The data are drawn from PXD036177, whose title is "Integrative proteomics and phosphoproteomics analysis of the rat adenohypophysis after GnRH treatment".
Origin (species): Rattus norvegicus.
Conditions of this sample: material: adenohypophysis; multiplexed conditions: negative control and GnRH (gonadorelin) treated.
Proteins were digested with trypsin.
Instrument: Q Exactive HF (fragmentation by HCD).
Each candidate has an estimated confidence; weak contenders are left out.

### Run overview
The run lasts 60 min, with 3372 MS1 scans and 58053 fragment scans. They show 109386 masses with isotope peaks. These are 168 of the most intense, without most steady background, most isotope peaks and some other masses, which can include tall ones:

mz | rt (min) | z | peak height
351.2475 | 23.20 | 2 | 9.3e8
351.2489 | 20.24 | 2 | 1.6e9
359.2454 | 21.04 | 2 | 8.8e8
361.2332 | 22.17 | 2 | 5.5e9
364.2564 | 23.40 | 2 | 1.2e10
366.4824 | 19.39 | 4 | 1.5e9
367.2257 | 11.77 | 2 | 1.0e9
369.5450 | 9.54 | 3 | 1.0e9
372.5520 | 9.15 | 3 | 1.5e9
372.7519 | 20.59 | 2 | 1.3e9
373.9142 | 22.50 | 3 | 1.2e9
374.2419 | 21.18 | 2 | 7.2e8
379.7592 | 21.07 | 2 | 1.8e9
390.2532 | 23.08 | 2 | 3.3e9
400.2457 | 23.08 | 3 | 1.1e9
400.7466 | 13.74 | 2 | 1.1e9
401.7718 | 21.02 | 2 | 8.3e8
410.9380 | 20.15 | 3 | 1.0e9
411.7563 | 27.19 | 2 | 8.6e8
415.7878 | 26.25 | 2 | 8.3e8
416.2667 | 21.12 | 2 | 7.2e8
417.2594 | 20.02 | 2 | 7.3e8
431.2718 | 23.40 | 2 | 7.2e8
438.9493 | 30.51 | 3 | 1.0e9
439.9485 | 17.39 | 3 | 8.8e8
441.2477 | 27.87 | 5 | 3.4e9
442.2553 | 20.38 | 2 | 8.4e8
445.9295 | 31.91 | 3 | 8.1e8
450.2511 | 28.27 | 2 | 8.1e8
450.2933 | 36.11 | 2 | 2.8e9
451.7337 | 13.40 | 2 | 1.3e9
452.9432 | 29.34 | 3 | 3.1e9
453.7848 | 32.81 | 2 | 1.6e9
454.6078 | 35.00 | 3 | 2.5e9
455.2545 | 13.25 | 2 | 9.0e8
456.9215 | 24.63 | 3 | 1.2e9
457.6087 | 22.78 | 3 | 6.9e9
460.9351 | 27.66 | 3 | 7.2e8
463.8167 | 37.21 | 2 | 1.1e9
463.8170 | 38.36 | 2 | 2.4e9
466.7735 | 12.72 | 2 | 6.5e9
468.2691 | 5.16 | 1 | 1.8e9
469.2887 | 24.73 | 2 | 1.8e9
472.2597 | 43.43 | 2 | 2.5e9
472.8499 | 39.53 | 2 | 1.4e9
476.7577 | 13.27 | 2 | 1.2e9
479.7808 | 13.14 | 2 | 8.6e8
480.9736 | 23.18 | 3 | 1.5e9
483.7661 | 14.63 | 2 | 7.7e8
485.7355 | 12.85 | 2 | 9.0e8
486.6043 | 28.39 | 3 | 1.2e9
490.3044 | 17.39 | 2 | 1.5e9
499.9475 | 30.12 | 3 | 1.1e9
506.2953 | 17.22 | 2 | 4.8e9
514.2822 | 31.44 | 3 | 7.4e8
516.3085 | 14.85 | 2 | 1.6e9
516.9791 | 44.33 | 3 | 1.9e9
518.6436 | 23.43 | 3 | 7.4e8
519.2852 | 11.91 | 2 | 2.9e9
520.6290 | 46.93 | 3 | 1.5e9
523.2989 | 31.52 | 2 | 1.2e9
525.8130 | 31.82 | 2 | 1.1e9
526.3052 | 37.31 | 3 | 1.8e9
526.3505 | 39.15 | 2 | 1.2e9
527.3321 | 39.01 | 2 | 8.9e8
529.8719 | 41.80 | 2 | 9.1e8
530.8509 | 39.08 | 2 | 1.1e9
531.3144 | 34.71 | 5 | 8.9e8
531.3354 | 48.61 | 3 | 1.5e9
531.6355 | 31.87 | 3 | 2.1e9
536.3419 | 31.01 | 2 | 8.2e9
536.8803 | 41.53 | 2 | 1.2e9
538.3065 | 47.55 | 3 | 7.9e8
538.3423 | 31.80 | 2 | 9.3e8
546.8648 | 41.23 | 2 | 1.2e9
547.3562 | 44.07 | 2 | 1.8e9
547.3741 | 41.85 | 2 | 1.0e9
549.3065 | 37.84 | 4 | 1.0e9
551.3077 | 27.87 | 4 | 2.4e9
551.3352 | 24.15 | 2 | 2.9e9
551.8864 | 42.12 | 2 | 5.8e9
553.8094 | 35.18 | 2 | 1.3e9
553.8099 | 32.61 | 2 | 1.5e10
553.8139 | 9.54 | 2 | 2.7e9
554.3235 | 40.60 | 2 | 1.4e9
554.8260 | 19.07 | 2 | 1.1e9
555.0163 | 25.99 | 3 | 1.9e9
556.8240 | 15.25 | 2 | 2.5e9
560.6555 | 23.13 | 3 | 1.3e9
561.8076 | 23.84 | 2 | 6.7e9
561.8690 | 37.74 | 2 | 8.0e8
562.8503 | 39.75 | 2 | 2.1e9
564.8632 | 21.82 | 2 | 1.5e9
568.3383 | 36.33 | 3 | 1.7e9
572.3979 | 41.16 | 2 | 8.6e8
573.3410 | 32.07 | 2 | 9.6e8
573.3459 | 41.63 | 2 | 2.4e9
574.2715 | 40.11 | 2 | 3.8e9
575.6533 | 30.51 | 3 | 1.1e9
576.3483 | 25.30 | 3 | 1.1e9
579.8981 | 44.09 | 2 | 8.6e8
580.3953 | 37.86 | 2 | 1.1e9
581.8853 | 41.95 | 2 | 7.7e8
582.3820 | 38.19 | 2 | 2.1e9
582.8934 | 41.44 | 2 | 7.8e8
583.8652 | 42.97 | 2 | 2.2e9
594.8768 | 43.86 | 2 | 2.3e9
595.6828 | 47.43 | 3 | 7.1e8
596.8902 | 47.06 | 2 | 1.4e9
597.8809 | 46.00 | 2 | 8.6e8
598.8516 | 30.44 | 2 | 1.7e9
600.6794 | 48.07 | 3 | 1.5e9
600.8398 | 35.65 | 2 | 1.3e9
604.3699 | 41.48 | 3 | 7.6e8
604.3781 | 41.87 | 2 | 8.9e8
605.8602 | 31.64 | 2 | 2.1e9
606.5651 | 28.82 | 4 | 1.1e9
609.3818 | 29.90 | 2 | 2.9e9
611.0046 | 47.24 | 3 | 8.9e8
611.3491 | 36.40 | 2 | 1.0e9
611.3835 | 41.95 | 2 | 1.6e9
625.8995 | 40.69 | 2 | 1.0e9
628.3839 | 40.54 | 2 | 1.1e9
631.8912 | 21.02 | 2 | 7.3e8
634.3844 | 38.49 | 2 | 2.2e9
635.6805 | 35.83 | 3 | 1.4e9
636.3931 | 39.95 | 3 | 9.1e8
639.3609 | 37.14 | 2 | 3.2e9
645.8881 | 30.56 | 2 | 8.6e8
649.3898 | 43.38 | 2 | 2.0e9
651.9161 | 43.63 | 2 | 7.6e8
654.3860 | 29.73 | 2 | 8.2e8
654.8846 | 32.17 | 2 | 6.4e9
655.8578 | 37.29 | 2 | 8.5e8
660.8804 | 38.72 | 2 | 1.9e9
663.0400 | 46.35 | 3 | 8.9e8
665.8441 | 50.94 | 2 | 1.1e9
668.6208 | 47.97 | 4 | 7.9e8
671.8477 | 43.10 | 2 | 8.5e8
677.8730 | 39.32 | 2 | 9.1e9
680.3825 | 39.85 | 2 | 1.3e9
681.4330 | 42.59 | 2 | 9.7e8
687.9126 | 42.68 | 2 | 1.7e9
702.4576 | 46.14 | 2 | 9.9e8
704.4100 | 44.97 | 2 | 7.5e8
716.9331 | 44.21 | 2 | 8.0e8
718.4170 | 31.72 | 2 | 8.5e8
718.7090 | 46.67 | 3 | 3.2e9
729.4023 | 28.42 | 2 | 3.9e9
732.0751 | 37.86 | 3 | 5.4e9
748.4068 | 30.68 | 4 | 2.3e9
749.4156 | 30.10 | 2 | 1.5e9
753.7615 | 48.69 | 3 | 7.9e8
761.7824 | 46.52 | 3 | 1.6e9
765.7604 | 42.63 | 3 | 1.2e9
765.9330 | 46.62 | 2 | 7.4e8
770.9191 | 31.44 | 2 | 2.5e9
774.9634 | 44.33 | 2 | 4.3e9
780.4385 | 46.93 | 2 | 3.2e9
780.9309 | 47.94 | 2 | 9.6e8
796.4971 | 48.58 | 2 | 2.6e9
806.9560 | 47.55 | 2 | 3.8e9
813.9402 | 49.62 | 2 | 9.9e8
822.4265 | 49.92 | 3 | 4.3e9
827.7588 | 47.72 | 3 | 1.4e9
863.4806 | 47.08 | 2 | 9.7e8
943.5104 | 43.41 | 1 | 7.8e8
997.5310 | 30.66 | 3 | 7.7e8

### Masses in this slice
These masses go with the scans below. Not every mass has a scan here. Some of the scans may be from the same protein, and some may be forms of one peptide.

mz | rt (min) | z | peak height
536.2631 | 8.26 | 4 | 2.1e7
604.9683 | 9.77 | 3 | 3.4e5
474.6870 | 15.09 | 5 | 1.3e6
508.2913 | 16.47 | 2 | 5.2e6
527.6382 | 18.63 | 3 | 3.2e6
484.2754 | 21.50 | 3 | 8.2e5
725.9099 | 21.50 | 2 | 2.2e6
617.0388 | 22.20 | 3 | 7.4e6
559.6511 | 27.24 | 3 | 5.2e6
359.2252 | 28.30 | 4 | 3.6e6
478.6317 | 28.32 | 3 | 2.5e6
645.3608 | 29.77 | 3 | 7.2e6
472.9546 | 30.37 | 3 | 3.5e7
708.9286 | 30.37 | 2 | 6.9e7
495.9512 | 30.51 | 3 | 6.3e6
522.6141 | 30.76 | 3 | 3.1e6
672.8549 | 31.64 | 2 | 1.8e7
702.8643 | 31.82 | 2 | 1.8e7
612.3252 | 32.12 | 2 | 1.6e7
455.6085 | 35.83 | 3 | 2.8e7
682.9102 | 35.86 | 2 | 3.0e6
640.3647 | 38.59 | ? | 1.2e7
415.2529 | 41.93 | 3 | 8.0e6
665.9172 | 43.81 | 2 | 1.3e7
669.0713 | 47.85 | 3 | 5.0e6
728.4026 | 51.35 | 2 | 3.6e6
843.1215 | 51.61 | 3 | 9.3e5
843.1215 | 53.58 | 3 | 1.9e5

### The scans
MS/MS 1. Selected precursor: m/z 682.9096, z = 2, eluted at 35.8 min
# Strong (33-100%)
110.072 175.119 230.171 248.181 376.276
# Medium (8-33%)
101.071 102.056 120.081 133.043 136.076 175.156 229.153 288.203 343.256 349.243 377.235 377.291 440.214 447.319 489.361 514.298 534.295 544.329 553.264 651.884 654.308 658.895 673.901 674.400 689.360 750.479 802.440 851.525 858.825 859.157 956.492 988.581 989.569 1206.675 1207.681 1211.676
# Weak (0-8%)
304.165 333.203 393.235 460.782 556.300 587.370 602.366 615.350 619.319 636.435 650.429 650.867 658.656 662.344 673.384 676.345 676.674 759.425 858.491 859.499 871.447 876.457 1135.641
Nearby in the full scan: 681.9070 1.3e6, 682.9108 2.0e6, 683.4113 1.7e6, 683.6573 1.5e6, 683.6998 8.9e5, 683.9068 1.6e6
First choice: [TMT6plex]-FHTNFLK[TMT6plex]
Reliability: 99%
Could also be: nothing close
Protein: FERM, ARHGEF and pleckstrin domain-containing protein 1 (Farp1, F1LYQ8)
Assigned peaks: Imm-H = 110.072; Imm-F = 120.081; whole tag = 230.171; a1 = 349.243; y1 = 376.276; b1 = 377.235; y2 = 489.361; b2 = 514.298; b3 = 615.350; y3 = 636.435; parent-H2O 2+ = 673.901; parent-NH3 2+ = 674.400; y4 = 750.479; y5 = 851.525; b5 = 876.457; y6 = 988.581

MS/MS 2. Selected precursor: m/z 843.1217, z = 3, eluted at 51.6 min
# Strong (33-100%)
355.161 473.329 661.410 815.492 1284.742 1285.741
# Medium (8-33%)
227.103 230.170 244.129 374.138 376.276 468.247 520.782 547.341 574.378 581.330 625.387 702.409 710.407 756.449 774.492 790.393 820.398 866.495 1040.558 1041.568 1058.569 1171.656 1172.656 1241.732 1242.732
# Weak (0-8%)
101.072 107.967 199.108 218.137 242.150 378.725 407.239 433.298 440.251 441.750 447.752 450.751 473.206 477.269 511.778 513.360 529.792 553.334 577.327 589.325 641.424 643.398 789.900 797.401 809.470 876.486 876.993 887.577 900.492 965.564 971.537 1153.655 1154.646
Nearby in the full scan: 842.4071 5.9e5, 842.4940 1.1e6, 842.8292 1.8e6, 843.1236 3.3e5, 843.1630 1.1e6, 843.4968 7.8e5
First choice: [TMT6plex]-DMIILPEM[Oxidation]VGSMVGVYNGK[TMT6plex]
Reliability: 50%
Could also be: [TMT6plex]-DMIILPEMVGSM[Oxidation]VGVYNGK[TMT6plex] [45%]
Protein: Small ribosomal subunit protein uS19 (Rps15, P62845)
Assigned peaks under the best match: whole tag = 230.170; y1 = 376.276; y2 = 433.298; y3 = 547.341; b3 = 589.325; b4 = 702.409; y4 = 710.407; y5 = 809.470; b5 = 815.492; y6 = 866.495; y7 = 965.564

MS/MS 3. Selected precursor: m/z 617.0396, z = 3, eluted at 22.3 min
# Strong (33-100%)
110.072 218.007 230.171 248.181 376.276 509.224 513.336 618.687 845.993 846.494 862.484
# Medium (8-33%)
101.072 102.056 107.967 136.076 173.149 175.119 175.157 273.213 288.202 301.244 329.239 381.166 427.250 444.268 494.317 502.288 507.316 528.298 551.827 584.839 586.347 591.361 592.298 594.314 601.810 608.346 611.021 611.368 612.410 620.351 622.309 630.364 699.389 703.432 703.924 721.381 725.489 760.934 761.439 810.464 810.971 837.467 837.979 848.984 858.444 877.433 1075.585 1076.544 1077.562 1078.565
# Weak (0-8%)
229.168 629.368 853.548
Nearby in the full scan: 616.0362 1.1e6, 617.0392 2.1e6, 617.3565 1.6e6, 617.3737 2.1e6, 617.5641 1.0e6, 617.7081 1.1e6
First choice: [TMT6plex]-VDSVK[TMT6plex]PSSSQK[TMT6plex]
Reliability: 99%
Could also be: nothing close
Protein: RB binding protein 6, ubiquitin ligase (Rbbp6, A0ABK0LEQ4)
Assigned peaks: Imm-Q = 101.072; whole tag = 230.171; a1 = 301.244; b1 = 329.239; y1 = 376.276; b2 = 444.268; b5 2+ = 494.317; b7 2+ = 586.347; y3 = 591.361; parent-NH3 3+ = 611.368; b4 = 630.364; y9 2+ = 703.432; y10 2+ = 760.934; y10 2+ isotope = 761.439; y6 = 862.484

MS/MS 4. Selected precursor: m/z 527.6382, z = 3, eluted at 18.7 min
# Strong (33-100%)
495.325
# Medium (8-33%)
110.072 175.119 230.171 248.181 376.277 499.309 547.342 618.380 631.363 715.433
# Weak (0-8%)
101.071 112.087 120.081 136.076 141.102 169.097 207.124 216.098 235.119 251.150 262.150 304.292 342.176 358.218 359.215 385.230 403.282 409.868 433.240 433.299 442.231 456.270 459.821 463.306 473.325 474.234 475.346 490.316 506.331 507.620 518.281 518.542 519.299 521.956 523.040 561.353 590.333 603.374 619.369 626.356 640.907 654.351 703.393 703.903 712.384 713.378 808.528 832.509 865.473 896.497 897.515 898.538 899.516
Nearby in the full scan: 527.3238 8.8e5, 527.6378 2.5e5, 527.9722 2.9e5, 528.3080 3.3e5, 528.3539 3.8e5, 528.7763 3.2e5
First choice: [TMT6plex]-SNSLPHPAGGGK[TMT6plex] with an M+1 precursor
Reliability: 99%
Could also be: nothing close
Protein: DM1 locus, WD repeat containing (Dmwd, F1M3D2)
Assigned peaks: Imm-H = 110.072; whole tag = 230.171; y6 2+ = 358.218; y1 = 376.277; b6 2+ = 433.240; y2 = 433.299; y3 = 490.316; b3 = 518.281; y4 = 547.342; y5 = 618.380; b4 = 631.363; y6 = 715.433; b6 = 865.473

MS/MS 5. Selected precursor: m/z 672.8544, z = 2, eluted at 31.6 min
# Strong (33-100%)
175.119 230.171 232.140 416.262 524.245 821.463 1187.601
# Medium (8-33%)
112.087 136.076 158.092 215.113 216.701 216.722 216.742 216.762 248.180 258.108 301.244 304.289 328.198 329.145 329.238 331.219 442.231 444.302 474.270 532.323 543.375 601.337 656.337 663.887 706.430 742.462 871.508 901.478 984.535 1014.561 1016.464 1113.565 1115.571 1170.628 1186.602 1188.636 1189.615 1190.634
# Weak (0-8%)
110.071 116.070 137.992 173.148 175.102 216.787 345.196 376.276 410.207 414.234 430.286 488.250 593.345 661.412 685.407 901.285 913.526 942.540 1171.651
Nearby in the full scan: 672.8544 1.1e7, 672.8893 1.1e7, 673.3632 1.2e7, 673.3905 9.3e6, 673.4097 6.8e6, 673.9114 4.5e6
First choice: [TMT6plex]-VTYIDYEGR
Reliability: 99%
Could also be: nothing close
Protein: Cleavage and polyadenylation specificity factor subunit 2 (Cpsf2, A0A0G2KA08)
Assigned peaks: Imm-R-NH3 = 112.087; Imm-Y = 136.076; y1-NH3 = 158.092; y1 = 175.119; y2-NH3 = 215.113; whole tag = 230.171; y2 = 232.140; a1 = 301.244; b1 = 329.238; b2 = 430.286; y4 = 524.245; b3 = 593.345; b4 = 706.430; b5 = 821.463; b6 = 984.535; y8 = 1016.464; b7 = 1113.565

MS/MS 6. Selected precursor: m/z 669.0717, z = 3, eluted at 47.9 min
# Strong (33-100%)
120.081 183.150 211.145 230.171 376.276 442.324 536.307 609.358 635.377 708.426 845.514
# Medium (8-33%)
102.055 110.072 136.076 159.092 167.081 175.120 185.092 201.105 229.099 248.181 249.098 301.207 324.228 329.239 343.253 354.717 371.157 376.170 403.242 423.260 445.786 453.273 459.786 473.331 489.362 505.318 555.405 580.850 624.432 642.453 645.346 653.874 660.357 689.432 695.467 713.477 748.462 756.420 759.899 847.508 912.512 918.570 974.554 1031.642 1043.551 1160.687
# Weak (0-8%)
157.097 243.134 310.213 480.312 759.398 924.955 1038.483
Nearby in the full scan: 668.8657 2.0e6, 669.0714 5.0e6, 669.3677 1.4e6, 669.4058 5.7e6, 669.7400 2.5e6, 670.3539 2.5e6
First choice: [TMT6plex]-IHEVPLLEPLVC[Carbamidomethyl]K[TMT6plex]
Reliability: 99%
Could also be: nothing close
Protein: DM1 locus, WD repeat containing (Dmwd, F1M3D2)
Assigned peaks: Imm-E = 102.055; Imm-H = 110.072; int(PL-CO) = 183.150; int(PL) = 211.145; whole tag = 230.171; int(LE) = 243.134; int(VPL) = 310.213; int(PLL) = 324.228; b1 = 343.253; b4 2+ = 354.717; y1 = 376.276; b5 2+ = 403.242; y5 2+ = 423.260; int(PLLE) = 453.273; b6 2+ = 459.786; b2 = 480.312; y2 = 536.307; b8 2+ = 580.850; b3 = 609.358; y3 = 635.377; b4 = 708.426; y4 = 748.462; y5 = 845.514; b6 = 918.570; y6 = 974.554; b7 = 1031.642; b8 = 1160.687

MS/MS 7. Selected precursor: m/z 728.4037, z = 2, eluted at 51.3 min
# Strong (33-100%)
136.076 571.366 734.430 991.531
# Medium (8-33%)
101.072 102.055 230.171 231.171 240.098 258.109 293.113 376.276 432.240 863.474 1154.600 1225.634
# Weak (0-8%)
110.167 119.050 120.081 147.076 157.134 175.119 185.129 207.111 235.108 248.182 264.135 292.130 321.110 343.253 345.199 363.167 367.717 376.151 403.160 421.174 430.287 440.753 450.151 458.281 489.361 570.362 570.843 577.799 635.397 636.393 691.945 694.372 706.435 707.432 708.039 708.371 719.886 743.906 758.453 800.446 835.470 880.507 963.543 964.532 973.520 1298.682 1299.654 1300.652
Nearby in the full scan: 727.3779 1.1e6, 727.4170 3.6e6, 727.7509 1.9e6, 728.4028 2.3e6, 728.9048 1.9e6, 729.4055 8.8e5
First choice: [TMT6plex]-DLLYEQYAIV
Reliability: 99%
Could also be: nothing close
Protein: Cleavage and polyadenylation specificity factor subunit 2 (Cpsf2, A0A0G2KA08)
Assigned peaks: Imm-Q = 101.072; Imm-E = 102.055; Imm-Y = 136.076; int(AI-CO) = 157.134; int(AI) = 185.129; int(YA-CO) = 207.111; whole tag = 230.171; y2 = 231.171; int(YA) = 235.108; int(EQ-H2O) = 240.098; int(EQ) = 258.109; int(QY-CO) = 264.135; int(QY) = 292.130; int(YE) = 293.113; b1 = 345.199; int(QYA) = 363.167; int(YEQ-H2O) = 403.160; int(YEQ) = 421.174; a2 = 430.287; b2 = 458.281; b3 = 571.366; a4 = 706.435; parent-NH3 2+ = 719.886; b4 = 734.430; b5 = 863.474; a6 = 963.543; b6-H2O = 973.520; b6 = 991.531; b7 = 1154.600; b8 = 1225.634

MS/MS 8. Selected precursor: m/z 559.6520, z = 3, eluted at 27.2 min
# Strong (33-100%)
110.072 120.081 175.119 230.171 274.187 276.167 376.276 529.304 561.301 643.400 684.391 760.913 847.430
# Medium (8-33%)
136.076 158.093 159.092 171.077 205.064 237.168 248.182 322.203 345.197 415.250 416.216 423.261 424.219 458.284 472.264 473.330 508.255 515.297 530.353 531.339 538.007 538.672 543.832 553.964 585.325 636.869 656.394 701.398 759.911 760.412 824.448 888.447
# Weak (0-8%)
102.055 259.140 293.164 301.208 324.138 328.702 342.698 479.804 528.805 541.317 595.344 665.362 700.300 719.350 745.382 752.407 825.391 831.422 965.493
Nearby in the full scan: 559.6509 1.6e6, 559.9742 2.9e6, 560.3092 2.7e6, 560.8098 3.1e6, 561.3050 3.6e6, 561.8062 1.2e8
First choice: [TMT6plex]-EK[TMT6plex]EIQWETR
Reliability: 98%
Could also be: nothing close
Protein: Oxysterol-binding protein (Osbpl9, A0A8I6ANM6)
Assigned peaks: Imm-E = 102.055; y1-NH3 = 158.093; Imm-W = 159.092; y1 = 175.119; whole tag = 230.171; y2-NH3 = 259.140; y2 = 276.167; b3 2+ = 423.261; b4 2+ = 479.804; b5 2+ = 543.832; b6 2+ = 636.869; b7 2+ = 701.398; y5 = 719.350

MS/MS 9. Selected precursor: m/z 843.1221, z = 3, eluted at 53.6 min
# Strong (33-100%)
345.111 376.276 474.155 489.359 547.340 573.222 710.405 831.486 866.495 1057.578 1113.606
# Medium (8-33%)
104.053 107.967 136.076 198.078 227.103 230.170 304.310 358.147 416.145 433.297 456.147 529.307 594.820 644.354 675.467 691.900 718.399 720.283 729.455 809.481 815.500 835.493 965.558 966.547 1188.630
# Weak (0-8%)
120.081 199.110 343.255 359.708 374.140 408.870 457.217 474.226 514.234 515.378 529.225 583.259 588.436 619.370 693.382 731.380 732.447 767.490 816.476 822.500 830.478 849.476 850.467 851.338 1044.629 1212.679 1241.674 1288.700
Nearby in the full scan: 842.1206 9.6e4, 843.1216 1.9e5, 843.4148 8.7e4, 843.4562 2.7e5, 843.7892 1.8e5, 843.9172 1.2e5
First choice: [TMT6plex]-DM[Oxidation]IILPEMVGSMVGVYNGK[TMT6plex]
Reliability: 99%
Could also be: nothing close
Protein: Small ribosomal subunit protein uS19 (Rps15, P62845)
Assigned peaks: Imm-M = 104.053; Imm-Y = 136.076; int(PE-CO) = 199.110; int(PE) = 227.103; whole tag = 230.170; y1 = 376.276; y2 = 433.297; b2-H2O = 474.226; int(PEMVG) = 514.234; y3 = 547.340; y4-NH3 = 693.382; y4 = 710.405; b4 = 718.399; b5-CH4SO = 767.490; y5 = 809.481; b5 = 831.486; y6-NH3 = 849.476; y6 = 866.495; y7 = 965.558; b7 = 1057.578; b8 = 1188.630

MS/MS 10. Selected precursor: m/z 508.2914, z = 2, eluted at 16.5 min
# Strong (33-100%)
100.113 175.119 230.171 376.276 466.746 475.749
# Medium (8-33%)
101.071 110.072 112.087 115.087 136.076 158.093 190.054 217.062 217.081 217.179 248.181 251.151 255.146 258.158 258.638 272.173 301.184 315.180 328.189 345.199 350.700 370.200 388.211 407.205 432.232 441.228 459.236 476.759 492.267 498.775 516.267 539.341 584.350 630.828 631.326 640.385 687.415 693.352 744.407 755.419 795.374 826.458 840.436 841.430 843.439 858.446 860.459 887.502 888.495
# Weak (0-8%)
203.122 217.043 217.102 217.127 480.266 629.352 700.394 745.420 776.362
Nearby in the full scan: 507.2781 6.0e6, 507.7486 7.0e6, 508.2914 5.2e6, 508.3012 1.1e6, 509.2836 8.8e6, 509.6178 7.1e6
First choice: [TMT6plex]-SDGAAIPR
Reliability: 95%
Could also be: nothing close
Protein: SLIT-ROBO Rho GTPase activating protein 3 (Srgap3, A0A8I6GHT9)
Assigned peaks: Imm-R-NH3 = 112.087; y1-NH3 = 158.093; y1 = 175.119; whole tag = 230.171; y2-NH3 = 255.146; y2 = 272.173; b2 = 432.232; y6 = 584.350; b5 = 631.326; b6 = 744.407

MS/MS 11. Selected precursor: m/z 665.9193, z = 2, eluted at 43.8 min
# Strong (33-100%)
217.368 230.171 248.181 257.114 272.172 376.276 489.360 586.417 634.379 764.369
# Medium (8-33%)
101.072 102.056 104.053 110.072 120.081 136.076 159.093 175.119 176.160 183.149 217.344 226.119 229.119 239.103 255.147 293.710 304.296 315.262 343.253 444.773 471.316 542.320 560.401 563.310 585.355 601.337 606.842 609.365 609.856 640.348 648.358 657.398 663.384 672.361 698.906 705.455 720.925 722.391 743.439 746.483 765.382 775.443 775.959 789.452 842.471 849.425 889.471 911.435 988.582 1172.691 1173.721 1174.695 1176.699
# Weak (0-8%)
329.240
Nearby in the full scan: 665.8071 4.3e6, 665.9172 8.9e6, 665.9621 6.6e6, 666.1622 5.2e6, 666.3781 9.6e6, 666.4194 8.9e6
First choice: [TMT6plex]-LQNWALK[TMT6plex]
Reliability: 99%
Could also be: nothing close
Protein: Guanidinoacetate N-methyltransferase (Gamt, P10868)
Assigned peaks: Imm-Q = 101.072; Imm-W = 159.093; whole tag = 230.171; a1 = 315.262; b1 = 343.253; y1 = 376.276; b2 = 471.316; y2 = 489.360; y3 = 560.401; b3 = 585.355; parent-NH3 2+ = 657.398; y4 = 746.483; b5 = 842.471; y6 = 988.582

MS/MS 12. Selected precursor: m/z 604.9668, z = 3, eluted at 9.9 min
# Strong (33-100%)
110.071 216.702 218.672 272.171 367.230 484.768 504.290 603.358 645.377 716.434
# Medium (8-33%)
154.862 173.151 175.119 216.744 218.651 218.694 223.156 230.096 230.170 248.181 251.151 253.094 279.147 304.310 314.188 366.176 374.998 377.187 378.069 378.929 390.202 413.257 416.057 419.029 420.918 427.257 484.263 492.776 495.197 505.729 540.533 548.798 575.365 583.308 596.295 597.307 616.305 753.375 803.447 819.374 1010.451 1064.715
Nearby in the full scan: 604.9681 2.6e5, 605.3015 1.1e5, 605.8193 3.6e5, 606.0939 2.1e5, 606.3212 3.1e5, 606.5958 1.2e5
First choice: [TMT6plex]-ATATAASPC[Carbamidomethyl]HSQEPR
Reliability: 75%
Could also be: anything else [25%]
Protein: ASXL transcriptional regulator 2 (Asxl2, A0A8I5ZR15), if the peptide is right
Assigned peaks: Imm-H = 110.071; y1 = 175.119; whole tag = 230.170; y2 = 272.171; y6 2+ = 377.187; y8 2+ = 505.729; y5 = 616.305; b5 = 645.377; b7 = 803.447; y8 = 1010.451

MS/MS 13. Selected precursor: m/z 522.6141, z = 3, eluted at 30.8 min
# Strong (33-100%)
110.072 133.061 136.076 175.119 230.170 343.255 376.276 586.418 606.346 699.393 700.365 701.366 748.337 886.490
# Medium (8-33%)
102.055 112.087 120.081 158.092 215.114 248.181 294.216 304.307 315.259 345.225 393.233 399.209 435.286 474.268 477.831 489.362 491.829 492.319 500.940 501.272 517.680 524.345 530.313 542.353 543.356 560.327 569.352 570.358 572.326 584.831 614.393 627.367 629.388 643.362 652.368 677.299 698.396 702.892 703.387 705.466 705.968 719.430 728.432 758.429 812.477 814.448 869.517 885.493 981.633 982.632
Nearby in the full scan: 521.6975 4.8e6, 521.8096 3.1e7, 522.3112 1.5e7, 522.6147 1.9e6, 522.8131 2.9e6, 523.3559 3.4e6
First choice: [TMT6plex]-YVNIVAYDHSR
Reliability: 99%
Could also be: nothing close
Protein: Receptor-type tyrosine-protein phosphatase zeta (Ptprz1, Q62656)
Assigned peaks: Imm-H = 110.072; Imm-R-NH3 = 112.087; Imm-Y = 136.076; y1-NH3 = 158.092; y1 = 175.119; whole tag = 230.170; b1 = 393.233; y3 = 399.209; b3 = 606.346; y5 = 677.299; b4 = 719.430; y6 = 748.337

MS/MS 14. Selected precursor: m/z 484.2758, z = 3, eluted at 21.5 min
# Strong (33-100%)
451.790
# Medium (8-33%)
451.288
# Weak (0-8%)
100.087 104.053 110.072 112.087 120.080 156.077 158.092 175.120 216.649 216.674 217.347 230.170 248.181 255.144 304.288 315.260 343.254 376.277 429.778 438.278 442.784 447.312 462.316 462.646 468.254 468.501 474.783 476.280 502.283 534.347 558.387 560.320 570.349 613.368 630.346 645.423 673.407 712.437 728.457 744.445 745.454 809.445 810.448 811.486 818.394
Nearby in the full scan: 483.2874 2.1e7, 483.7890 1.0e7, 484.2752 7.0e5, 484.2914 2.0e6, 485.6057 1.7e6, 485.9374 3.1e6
First choice: [TMT6plex]-SANQMGVSAK[TMT6plex]
Reliability: 90%
Could also be: nothing close
Protein: Mediator of RNA polymerase II transcription subunit 27 (Med27, A0A8I6A9B1)
Assigned peaks: Imm-M = 104.053; whole tag = 230.170; y1 = 376.277; y2 = 447.312; b3 = 502.283; y3 = 534.347; b4 = 630.346; y5-NH3 = 673.407; b6 = 818.394

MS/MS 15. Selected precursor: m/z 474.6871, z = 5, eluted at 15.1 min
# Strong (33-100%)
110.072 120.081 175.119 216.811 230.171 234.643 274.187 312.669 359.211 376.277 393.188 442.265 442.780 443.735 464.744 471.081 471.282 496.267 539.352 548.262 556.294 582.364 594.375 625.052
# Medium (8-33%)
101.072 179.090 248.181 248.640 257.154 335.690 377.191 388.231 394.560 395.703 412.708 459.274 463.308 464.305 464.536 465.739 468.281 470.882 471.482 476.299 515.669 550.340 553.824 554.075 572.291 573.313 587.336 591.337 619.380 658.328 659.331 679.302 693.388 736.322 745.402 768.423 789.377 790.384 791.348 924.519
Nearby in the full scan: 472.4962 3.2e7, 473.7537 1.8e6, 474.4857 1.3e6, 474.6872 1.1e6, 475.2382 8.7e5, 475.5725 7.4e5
First choice: [TMT6plex]-EHQEAK[TMT6plex]PVK[TMT6plex]EEK[TMT6plex] with an M+1 precursor
Reliability: 99%
Could also be: nothing close
Protein: RB binding protein 6, ubiquitin ligase (Rbbp6, A0ABK0LEQ4)
Assigned peaks: Imm-Q = 101.072; Imm-H = 110.072; whole tag = 230.171; b2 2+ = 248.640; b3 2+ = 312.669; b1 = 359.211; y1 = 376.277; b4 2+ = 377.191; b6 3+ = 394.560; b5 2+ = 412.708; a2 = 468.281; parent-H2O 5+ = 470.882; parent-NH3 5+ = 471.081; parent-NH3 5+ isotope = 471.282; parent-NH3 5+ 2nd isotope = 471.482; b2 = 496.267; y7 3+ = 515.669; y8 3+ = 539.352; y9 3+ = 582.364; b6 2+ = 591.337; y6 2+ = 594.375; y10 3+ = 625.052

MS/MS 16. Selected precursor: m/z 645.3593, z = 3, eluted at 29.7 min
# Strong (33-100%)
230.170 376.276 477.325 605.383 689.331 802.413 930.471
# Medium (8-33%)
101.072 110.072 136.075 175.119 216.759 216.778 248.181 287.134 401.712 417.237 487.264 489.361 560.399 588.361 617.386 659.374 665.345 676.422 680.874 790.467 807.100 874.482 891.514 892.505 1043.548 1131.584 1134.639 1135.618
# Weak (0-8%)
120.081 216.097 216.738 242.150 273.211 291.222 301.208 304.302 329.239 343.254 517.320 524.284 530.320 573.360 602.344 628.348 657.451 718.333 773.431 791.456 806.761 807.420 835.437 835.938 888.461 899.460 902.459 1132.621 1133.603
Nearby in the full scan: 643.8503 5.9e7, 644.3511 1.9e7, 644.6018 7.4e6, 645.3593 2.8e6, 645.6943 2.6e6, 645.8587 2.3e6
First choice: [TMT6plex]-AADSDLQITNAQTK[TMT6plex]
Reliability: 99%
Could also be: nothing close
Protein: RB binding protein 6, ubiquitin ligase (Rbbp6, A0ABK0LEQ4)
Assigned peaks: Imm-Q = 101.072; int(TN) = 216.097; whole tag = 230.170; int(LQ) = 242.150; a1 = 273.211; int(TNA) = 287.134; b1 = 301.208; y1 = 376.276; y2 = 477.325; b3 = 487.264; y3-NH3 = 588.361; y3 = 605.383; y4 = 676.422; y10 2+ = 680.874; b5 = 689.331; y5-NH3 = 773.431; y5 = 790.467; b6 = 802.413; y6-NH3 = 874.482; y6 = 891.514; b7 = 930.471; b8 = 1043.548

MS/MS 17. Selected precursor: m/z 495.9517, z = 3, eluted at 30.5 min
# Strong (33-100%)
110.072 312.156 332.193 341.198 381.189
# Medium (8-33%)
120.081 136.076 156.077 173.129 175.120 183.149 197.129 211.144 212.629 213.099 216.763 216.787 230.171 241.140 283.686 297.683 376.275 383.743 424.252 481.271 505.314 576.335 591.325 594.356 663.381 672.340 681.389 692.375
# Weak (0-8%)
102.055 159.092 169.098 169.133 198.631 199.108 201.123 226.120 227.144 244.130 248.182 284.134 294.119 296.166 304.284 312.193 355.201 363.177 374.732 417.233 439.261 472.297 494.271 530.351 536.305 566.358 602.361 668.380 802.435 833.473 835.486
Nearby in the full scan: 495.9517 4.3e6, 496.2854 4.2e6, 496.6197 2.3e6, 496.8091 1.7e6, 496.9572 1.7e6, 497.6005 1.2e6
First choice: [TMT6plex]-GHGLSITPLPAGH
Reliability: 99%
Could also be: nothing close
Protein: Cleavage and polyadenylation specificity factor subunit 2 (Cpsf2, A0A0G2KA08)
Assigned peaks: Imm-H = 110.072; y1 = 156.077; int(PA) = 169.098; int(LS-CO) = 173.129; int(PL-CO) = 183.149; int(TP) = 199.108; int(LS) = 201.123; int(PL) = 211.144; b2 2+ = 212.629; y2 = 213.099; int(PAG) = 226.120; whole tag = 230.171; b3 2+ = 241.140; y3 = 284.134; y6 2+ = 296.166; b4 2+ = 297.683; int(ITP) = 312.193; b5-H2O 2+ = 332.193; b5 2+ = 341.198; y4-H2O = 363.177; y4 = 381.189; b2 = 424.252; b7-H2O 2+ = 439.261; b3 = 481.271; y5 = 494.271; a4 = 566.358; y6 = 591.325; b4 = 594.356; b5-H2O = 663.381; b5 = 681.389; y7 = 692.375

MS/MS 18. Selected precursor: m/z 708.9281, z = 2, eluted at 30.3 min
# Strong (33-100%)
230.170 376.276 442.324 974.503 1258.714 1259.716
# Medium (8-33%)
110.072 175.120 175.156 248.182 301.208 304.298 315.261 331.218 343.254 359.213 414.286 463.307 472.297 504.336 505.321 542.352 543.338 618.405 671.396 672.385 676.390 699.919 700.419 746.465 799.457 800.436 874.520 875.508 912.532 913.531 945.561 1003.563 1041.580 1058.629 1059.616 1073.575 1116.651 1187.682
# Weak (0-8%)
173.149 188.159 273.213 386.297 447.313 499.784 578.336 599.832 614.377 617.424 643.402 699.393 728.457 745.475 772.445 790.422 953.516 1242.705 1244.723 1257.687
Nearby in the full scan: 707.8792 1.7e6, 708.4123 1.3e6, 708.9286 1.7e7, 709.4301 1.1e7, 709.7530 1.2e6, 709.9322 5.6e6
First choice: [TMT6plex]-ALQEQLEK[TMT6plex]
Reliability: 85%
Could also be: anything else [15%]
Protein: Pinin (Pnn, D3ZAY8)
Assigned peaks: whole tag = 230.170; a1 = 273.213; b1 = 301.208; y1 = 376.276; a2 = 386.297; y2 = 505.321; b3 = 542.352; y3 = 618.405; a4 = 643.402; b4 = 671.396; parent-H2O 2+ = 699.919; parent-NH3 2+ = 700.419; y4-H2O = 728.457; y4 = 746.465; b5 = 799.457; y5 = 875.508; b6 = 912.532; y6 = 1003.563; b7 = 1041.580; y7 = 1116.651

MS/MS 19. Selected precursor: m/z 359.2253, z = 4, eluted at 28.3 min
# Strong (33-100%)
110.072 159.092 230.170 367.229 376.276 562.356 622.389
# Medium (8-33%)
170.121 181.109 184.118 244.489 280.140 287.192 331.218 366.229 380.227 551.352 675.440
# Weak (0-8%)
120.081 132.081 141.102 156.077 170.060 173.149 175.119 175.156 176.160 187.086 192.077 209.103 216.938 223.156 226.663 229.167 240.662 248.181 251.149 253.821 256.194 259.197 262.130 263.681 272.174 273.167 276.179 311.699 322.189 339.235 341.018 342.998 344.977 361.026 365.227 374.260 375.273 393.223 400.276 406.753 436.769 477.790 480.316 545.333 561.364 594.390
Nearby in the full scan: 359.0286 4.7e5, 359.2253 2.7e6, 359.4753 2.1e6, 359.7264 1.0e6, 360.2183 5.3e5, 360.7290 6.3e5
First choice: [TMT6plex]-HLAAHLWK[TMT6plex]
Reliability: 99%
Could also be: nothing close
Protein: FERM, ARHGEF and pleckstrin domain-containing protein 1 (Farp1, F1LYQ8)
Assigned peaks: Imm-H = 110.072; Imm-W = 159.092; int(AH-CO) = 181.109; b1 2+ = 184.118; int(AH) = 209.103; int(HL-CO) = 223.156; whole tag = 230.170; b2 2+ = 240.662; int(HL) = 251.149; b5 3+ = 253.821; y2-NH3 2+ = 273.167; b3 2+ = 276.179; int(AAH) = 280.140; b4 2+ = 311.699; int(AHL) = 322.189; a1 = 339.235; b1 = 367.229; y1 = 376.276; b5 2+ = 380.227; int(LAAH) = 393.223; y4 2+ = 406.753; b6 2+ = 436.769; y6 2+ = 477.790; b2 = 480.316; y2-NH3 = 545.333; b3 = 551.352; y2 = 562.356; a4 = 594.390; b4 = 622.389; y3 = 675.440

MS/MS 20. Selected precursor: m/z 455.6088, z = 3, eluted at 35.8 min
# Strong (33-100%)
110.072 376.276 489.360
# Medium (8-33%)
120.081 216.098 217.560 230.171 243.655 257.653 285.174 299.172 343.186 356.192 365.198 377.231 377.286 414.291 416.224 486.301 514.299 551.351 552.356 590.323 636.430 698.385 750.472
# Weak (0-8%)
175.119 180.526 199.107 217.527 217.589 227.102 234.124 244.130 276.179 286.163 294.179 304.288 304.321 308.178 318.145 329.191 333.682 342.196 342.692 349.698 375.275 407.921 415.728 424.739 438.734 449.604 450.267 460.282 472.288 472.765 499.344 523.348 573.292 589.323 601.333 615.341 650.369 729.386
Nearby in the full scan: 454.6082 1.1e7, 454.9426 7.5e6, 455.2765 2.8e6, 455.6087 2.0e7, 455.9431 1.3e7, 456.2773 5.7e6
The same neutral mass as scan 1, in a different charge state and at about the same time. Recurring here: scan 1's b2, b3, y1, y2, y3 and y4.
First choice: [TMT6plex]-FHTNFLK[TMT6plex]
Reliability: 99%
Could also be: nothing close
Protein: FERM, ARHGEF and pleckstrin domain-containing protein 1 (Farp1, F1LYQ8)
Assigned peaks: Imm-H = 110.072; Imm-F = 120.081; int(TN) = 216.098; whole tag = 230.171; b2 2+ = 257.653; b3-H2O 2+ = 299.172; b3 2+ = 308.178; b4-H2O 2+ = 356.192; b4 2+ = 365.198; y1 = 376.276; b5 2+ = 438.734; parent-H2O 3+ = 449.604; a2 = 486.301; y2 = 489.360; b2 = 514.299; b3 = 615.341; y3 = 636.430; b4 = 729.386; y4 = 750.472

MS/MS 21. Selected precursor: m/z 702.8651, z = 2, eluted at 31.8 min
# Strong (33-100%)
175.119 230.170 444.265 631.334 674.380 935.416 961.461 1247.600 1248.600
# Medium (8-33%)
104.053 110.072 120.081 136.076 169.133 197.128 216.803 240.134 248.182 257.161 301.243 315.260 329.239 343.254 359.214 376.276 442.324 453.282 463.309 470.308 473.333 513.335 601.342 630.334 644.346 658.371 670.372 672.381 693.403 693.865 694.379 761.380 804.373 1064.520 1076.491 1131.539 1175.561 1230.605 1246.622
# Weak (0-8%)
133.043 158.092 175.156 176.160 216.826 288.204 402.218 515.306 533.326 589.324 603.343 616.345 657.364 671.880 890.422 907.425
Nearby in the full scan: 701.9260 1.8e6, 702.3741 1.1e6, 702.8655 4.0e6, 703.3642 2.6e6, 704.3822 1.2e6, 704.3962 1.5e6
First choice: [TMT6plex]-VDAEC[Carbamidomethyl]MPVVR
Reliability: 99%
Could also be: nothing close
Protein: Galectin-3-binding protein (Lgals3bp, O70513)
Assigned peaks: Imm-M = 104.053; Imm-C(cam) = 133.043; y1-NH3 = 158.092; int(PV-CO) = 169.133; y1 = 175.119; int(PV) = 197.128; whole tag = 230.170; y2-NH3 = 257.161; a1 = 301.243; b1 = 329.239; b2 = 444.265; y4-NH3 = 453.282; y4 = 470.308; b3 = 515.306; y5 = 601.342; b4 = 644.346; parent-H2O 2+ = 693.865; y6 = 761.380; b5 = 804.373; y7 = 890.422; a6 = 907.425; b6 = 935.416; y8 = 961.461; y9 = 1076.491; b8 = 1131.539; b9 = 1230.605

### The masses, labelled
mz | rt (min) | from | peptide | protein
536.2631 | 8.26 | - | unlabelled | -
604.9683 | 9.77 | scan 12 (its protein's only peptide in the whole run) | [TMT6plex]-ATATAASPC[Carbamidomethyl]HSQEPR (uncertain) | Asxl2, if the peptide is right (rests on one peptide)
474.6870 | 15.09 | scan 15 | [TMT6plex]-EHQEAK[TMT6plex]PVK[TMT6plex]EEK[TMT6plex] with an M+1 precursor | Rbbp6
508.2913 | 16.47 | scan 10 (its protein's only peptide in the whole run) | [TMT6plex]-SDGAAIPR | Srgap3 (rests on one peptide)
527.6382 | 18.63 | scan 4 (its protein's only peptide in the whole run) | [TMT6plex]-SNSLPHPAGGGK[TMT6plex] with an M+1 precursor | Dmwd (rests on one peptide)
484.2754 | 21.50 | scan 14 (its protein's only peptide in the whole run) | [TMT6plex]-SANQMGVSAK[TMT6plex] | Med27 (rests on one peptide)
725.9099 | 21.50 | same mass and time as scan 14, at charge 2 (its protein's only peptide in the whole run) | [TMT6plex]-SANQMGVSAK[TMT6plex] | Med27 (rests on one peptide)
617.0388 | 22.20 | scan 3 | [TMT6plex]-VDSVK[TMT6plex]PSSSQK[TMT6plex] | Rbbp6
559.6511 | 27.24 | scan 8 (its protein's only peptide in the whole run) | [TMT6plex]-EK[TMT6plex]EIQWETR | Osbpl9 (rests on one peptide)
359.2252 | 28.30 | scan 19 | [TMT6plex]-HLAAHLWK[TMT6plex] | Farp1
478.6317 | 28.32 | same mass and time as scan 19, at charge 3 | [TMT6plex]-HLAAHLWK[TMT6plex] | Farp1
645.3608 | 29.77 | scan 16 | [TMT6plex]-AADSDLQITNAQTK[TMT6plex] | Rbbp6
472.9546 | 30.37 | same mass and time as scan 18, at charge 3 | [TMT6plex]-ALQEQLEK[TMT6plex] | Pnn
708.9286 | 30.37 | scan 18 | [TMT6plex]-ALQEQLEK[TMT6plex] | Pnn
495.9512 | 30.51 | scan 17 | [TMT6plex]-GHGLSITPLPAGH | Cpsf2
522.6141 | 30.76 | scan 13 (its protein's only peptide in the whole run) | [TMT6plex]-YVNIVAYDHSR | Ptprz1 (rests on one peptide)
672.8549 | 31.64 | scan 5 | [TMT6plex]-VTYIDYEGR | Cpsf2
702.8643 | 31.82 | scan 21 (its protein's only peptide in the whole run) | [TMT6plex]-VDAEC[Carbamidomethyl]MPVVR | Lgals3bp (rests on one peptide)
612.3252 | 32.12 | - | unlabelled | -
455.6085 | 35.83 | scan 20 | [TMT6plex]-FHTNFLK[TMT6plex] | Farp1
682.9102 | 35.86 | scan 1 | [TMT6plex]-FHTNFLK[TMT6plex] | Farp1
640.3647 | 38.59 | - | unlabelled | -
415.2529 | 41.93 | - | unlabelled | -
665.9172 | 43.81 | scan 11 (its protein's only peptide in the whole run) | [TMT6plex]-LQNWALK[TMT6plex] | Gamt (rests on one peptide)
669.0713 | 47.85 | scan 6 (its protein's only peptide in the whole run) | [TMT6plex]-IHEVPLLEPLVC[Carbamidomethyl]K[TMT6plex] | Dmwd (rests on one peptide)
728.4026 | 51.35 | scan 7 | [TMT6plex]-DLLYEQYAIV | Cpsf2
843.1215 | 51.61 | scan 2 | [TMT6plex]-DMIILPEM[Oxidation]VGSMVGVYNGK[TMT6plex] (site uncertain) | Rps15
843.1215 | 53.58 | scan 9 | [TMT6plex]-DM[Oxidation]IILPEMVGSMVGVYNGK[TMT6plex] | Rps15

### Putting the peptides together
- Scans 1, 19 and 20: 2 peptides of FERM, ARHGEF and pleckstrin domain-containing protein 1 (Farp1, F1LYQ8). These scans cover residues 597-603 and 640-647 of its 1049 residues.
- Scans 3, 15 and 16: 3 peptides of RB binding protein 6, ubiquitin ligase (Rbbp6, A0ABK0LEQ4). These scans cover residues 41-54, 1108-1118 and 1136-1147 of its 1827 residues.
- Scans 4 and 6: 2 peptides of DM1 locus, WD repeat containing (Dmwd, F1M3D2). These scans cover residues 485-496 and 578-590 of its 678 residues.
- Scans 5, 7 and 17: 3 peptides of Cleavage and polyadenylation specificity factor subunit 2 (Cpsf2, A0A0G2KA08). These scans cover residues 159-171, 553-561 and 791-800 of its 800 residues.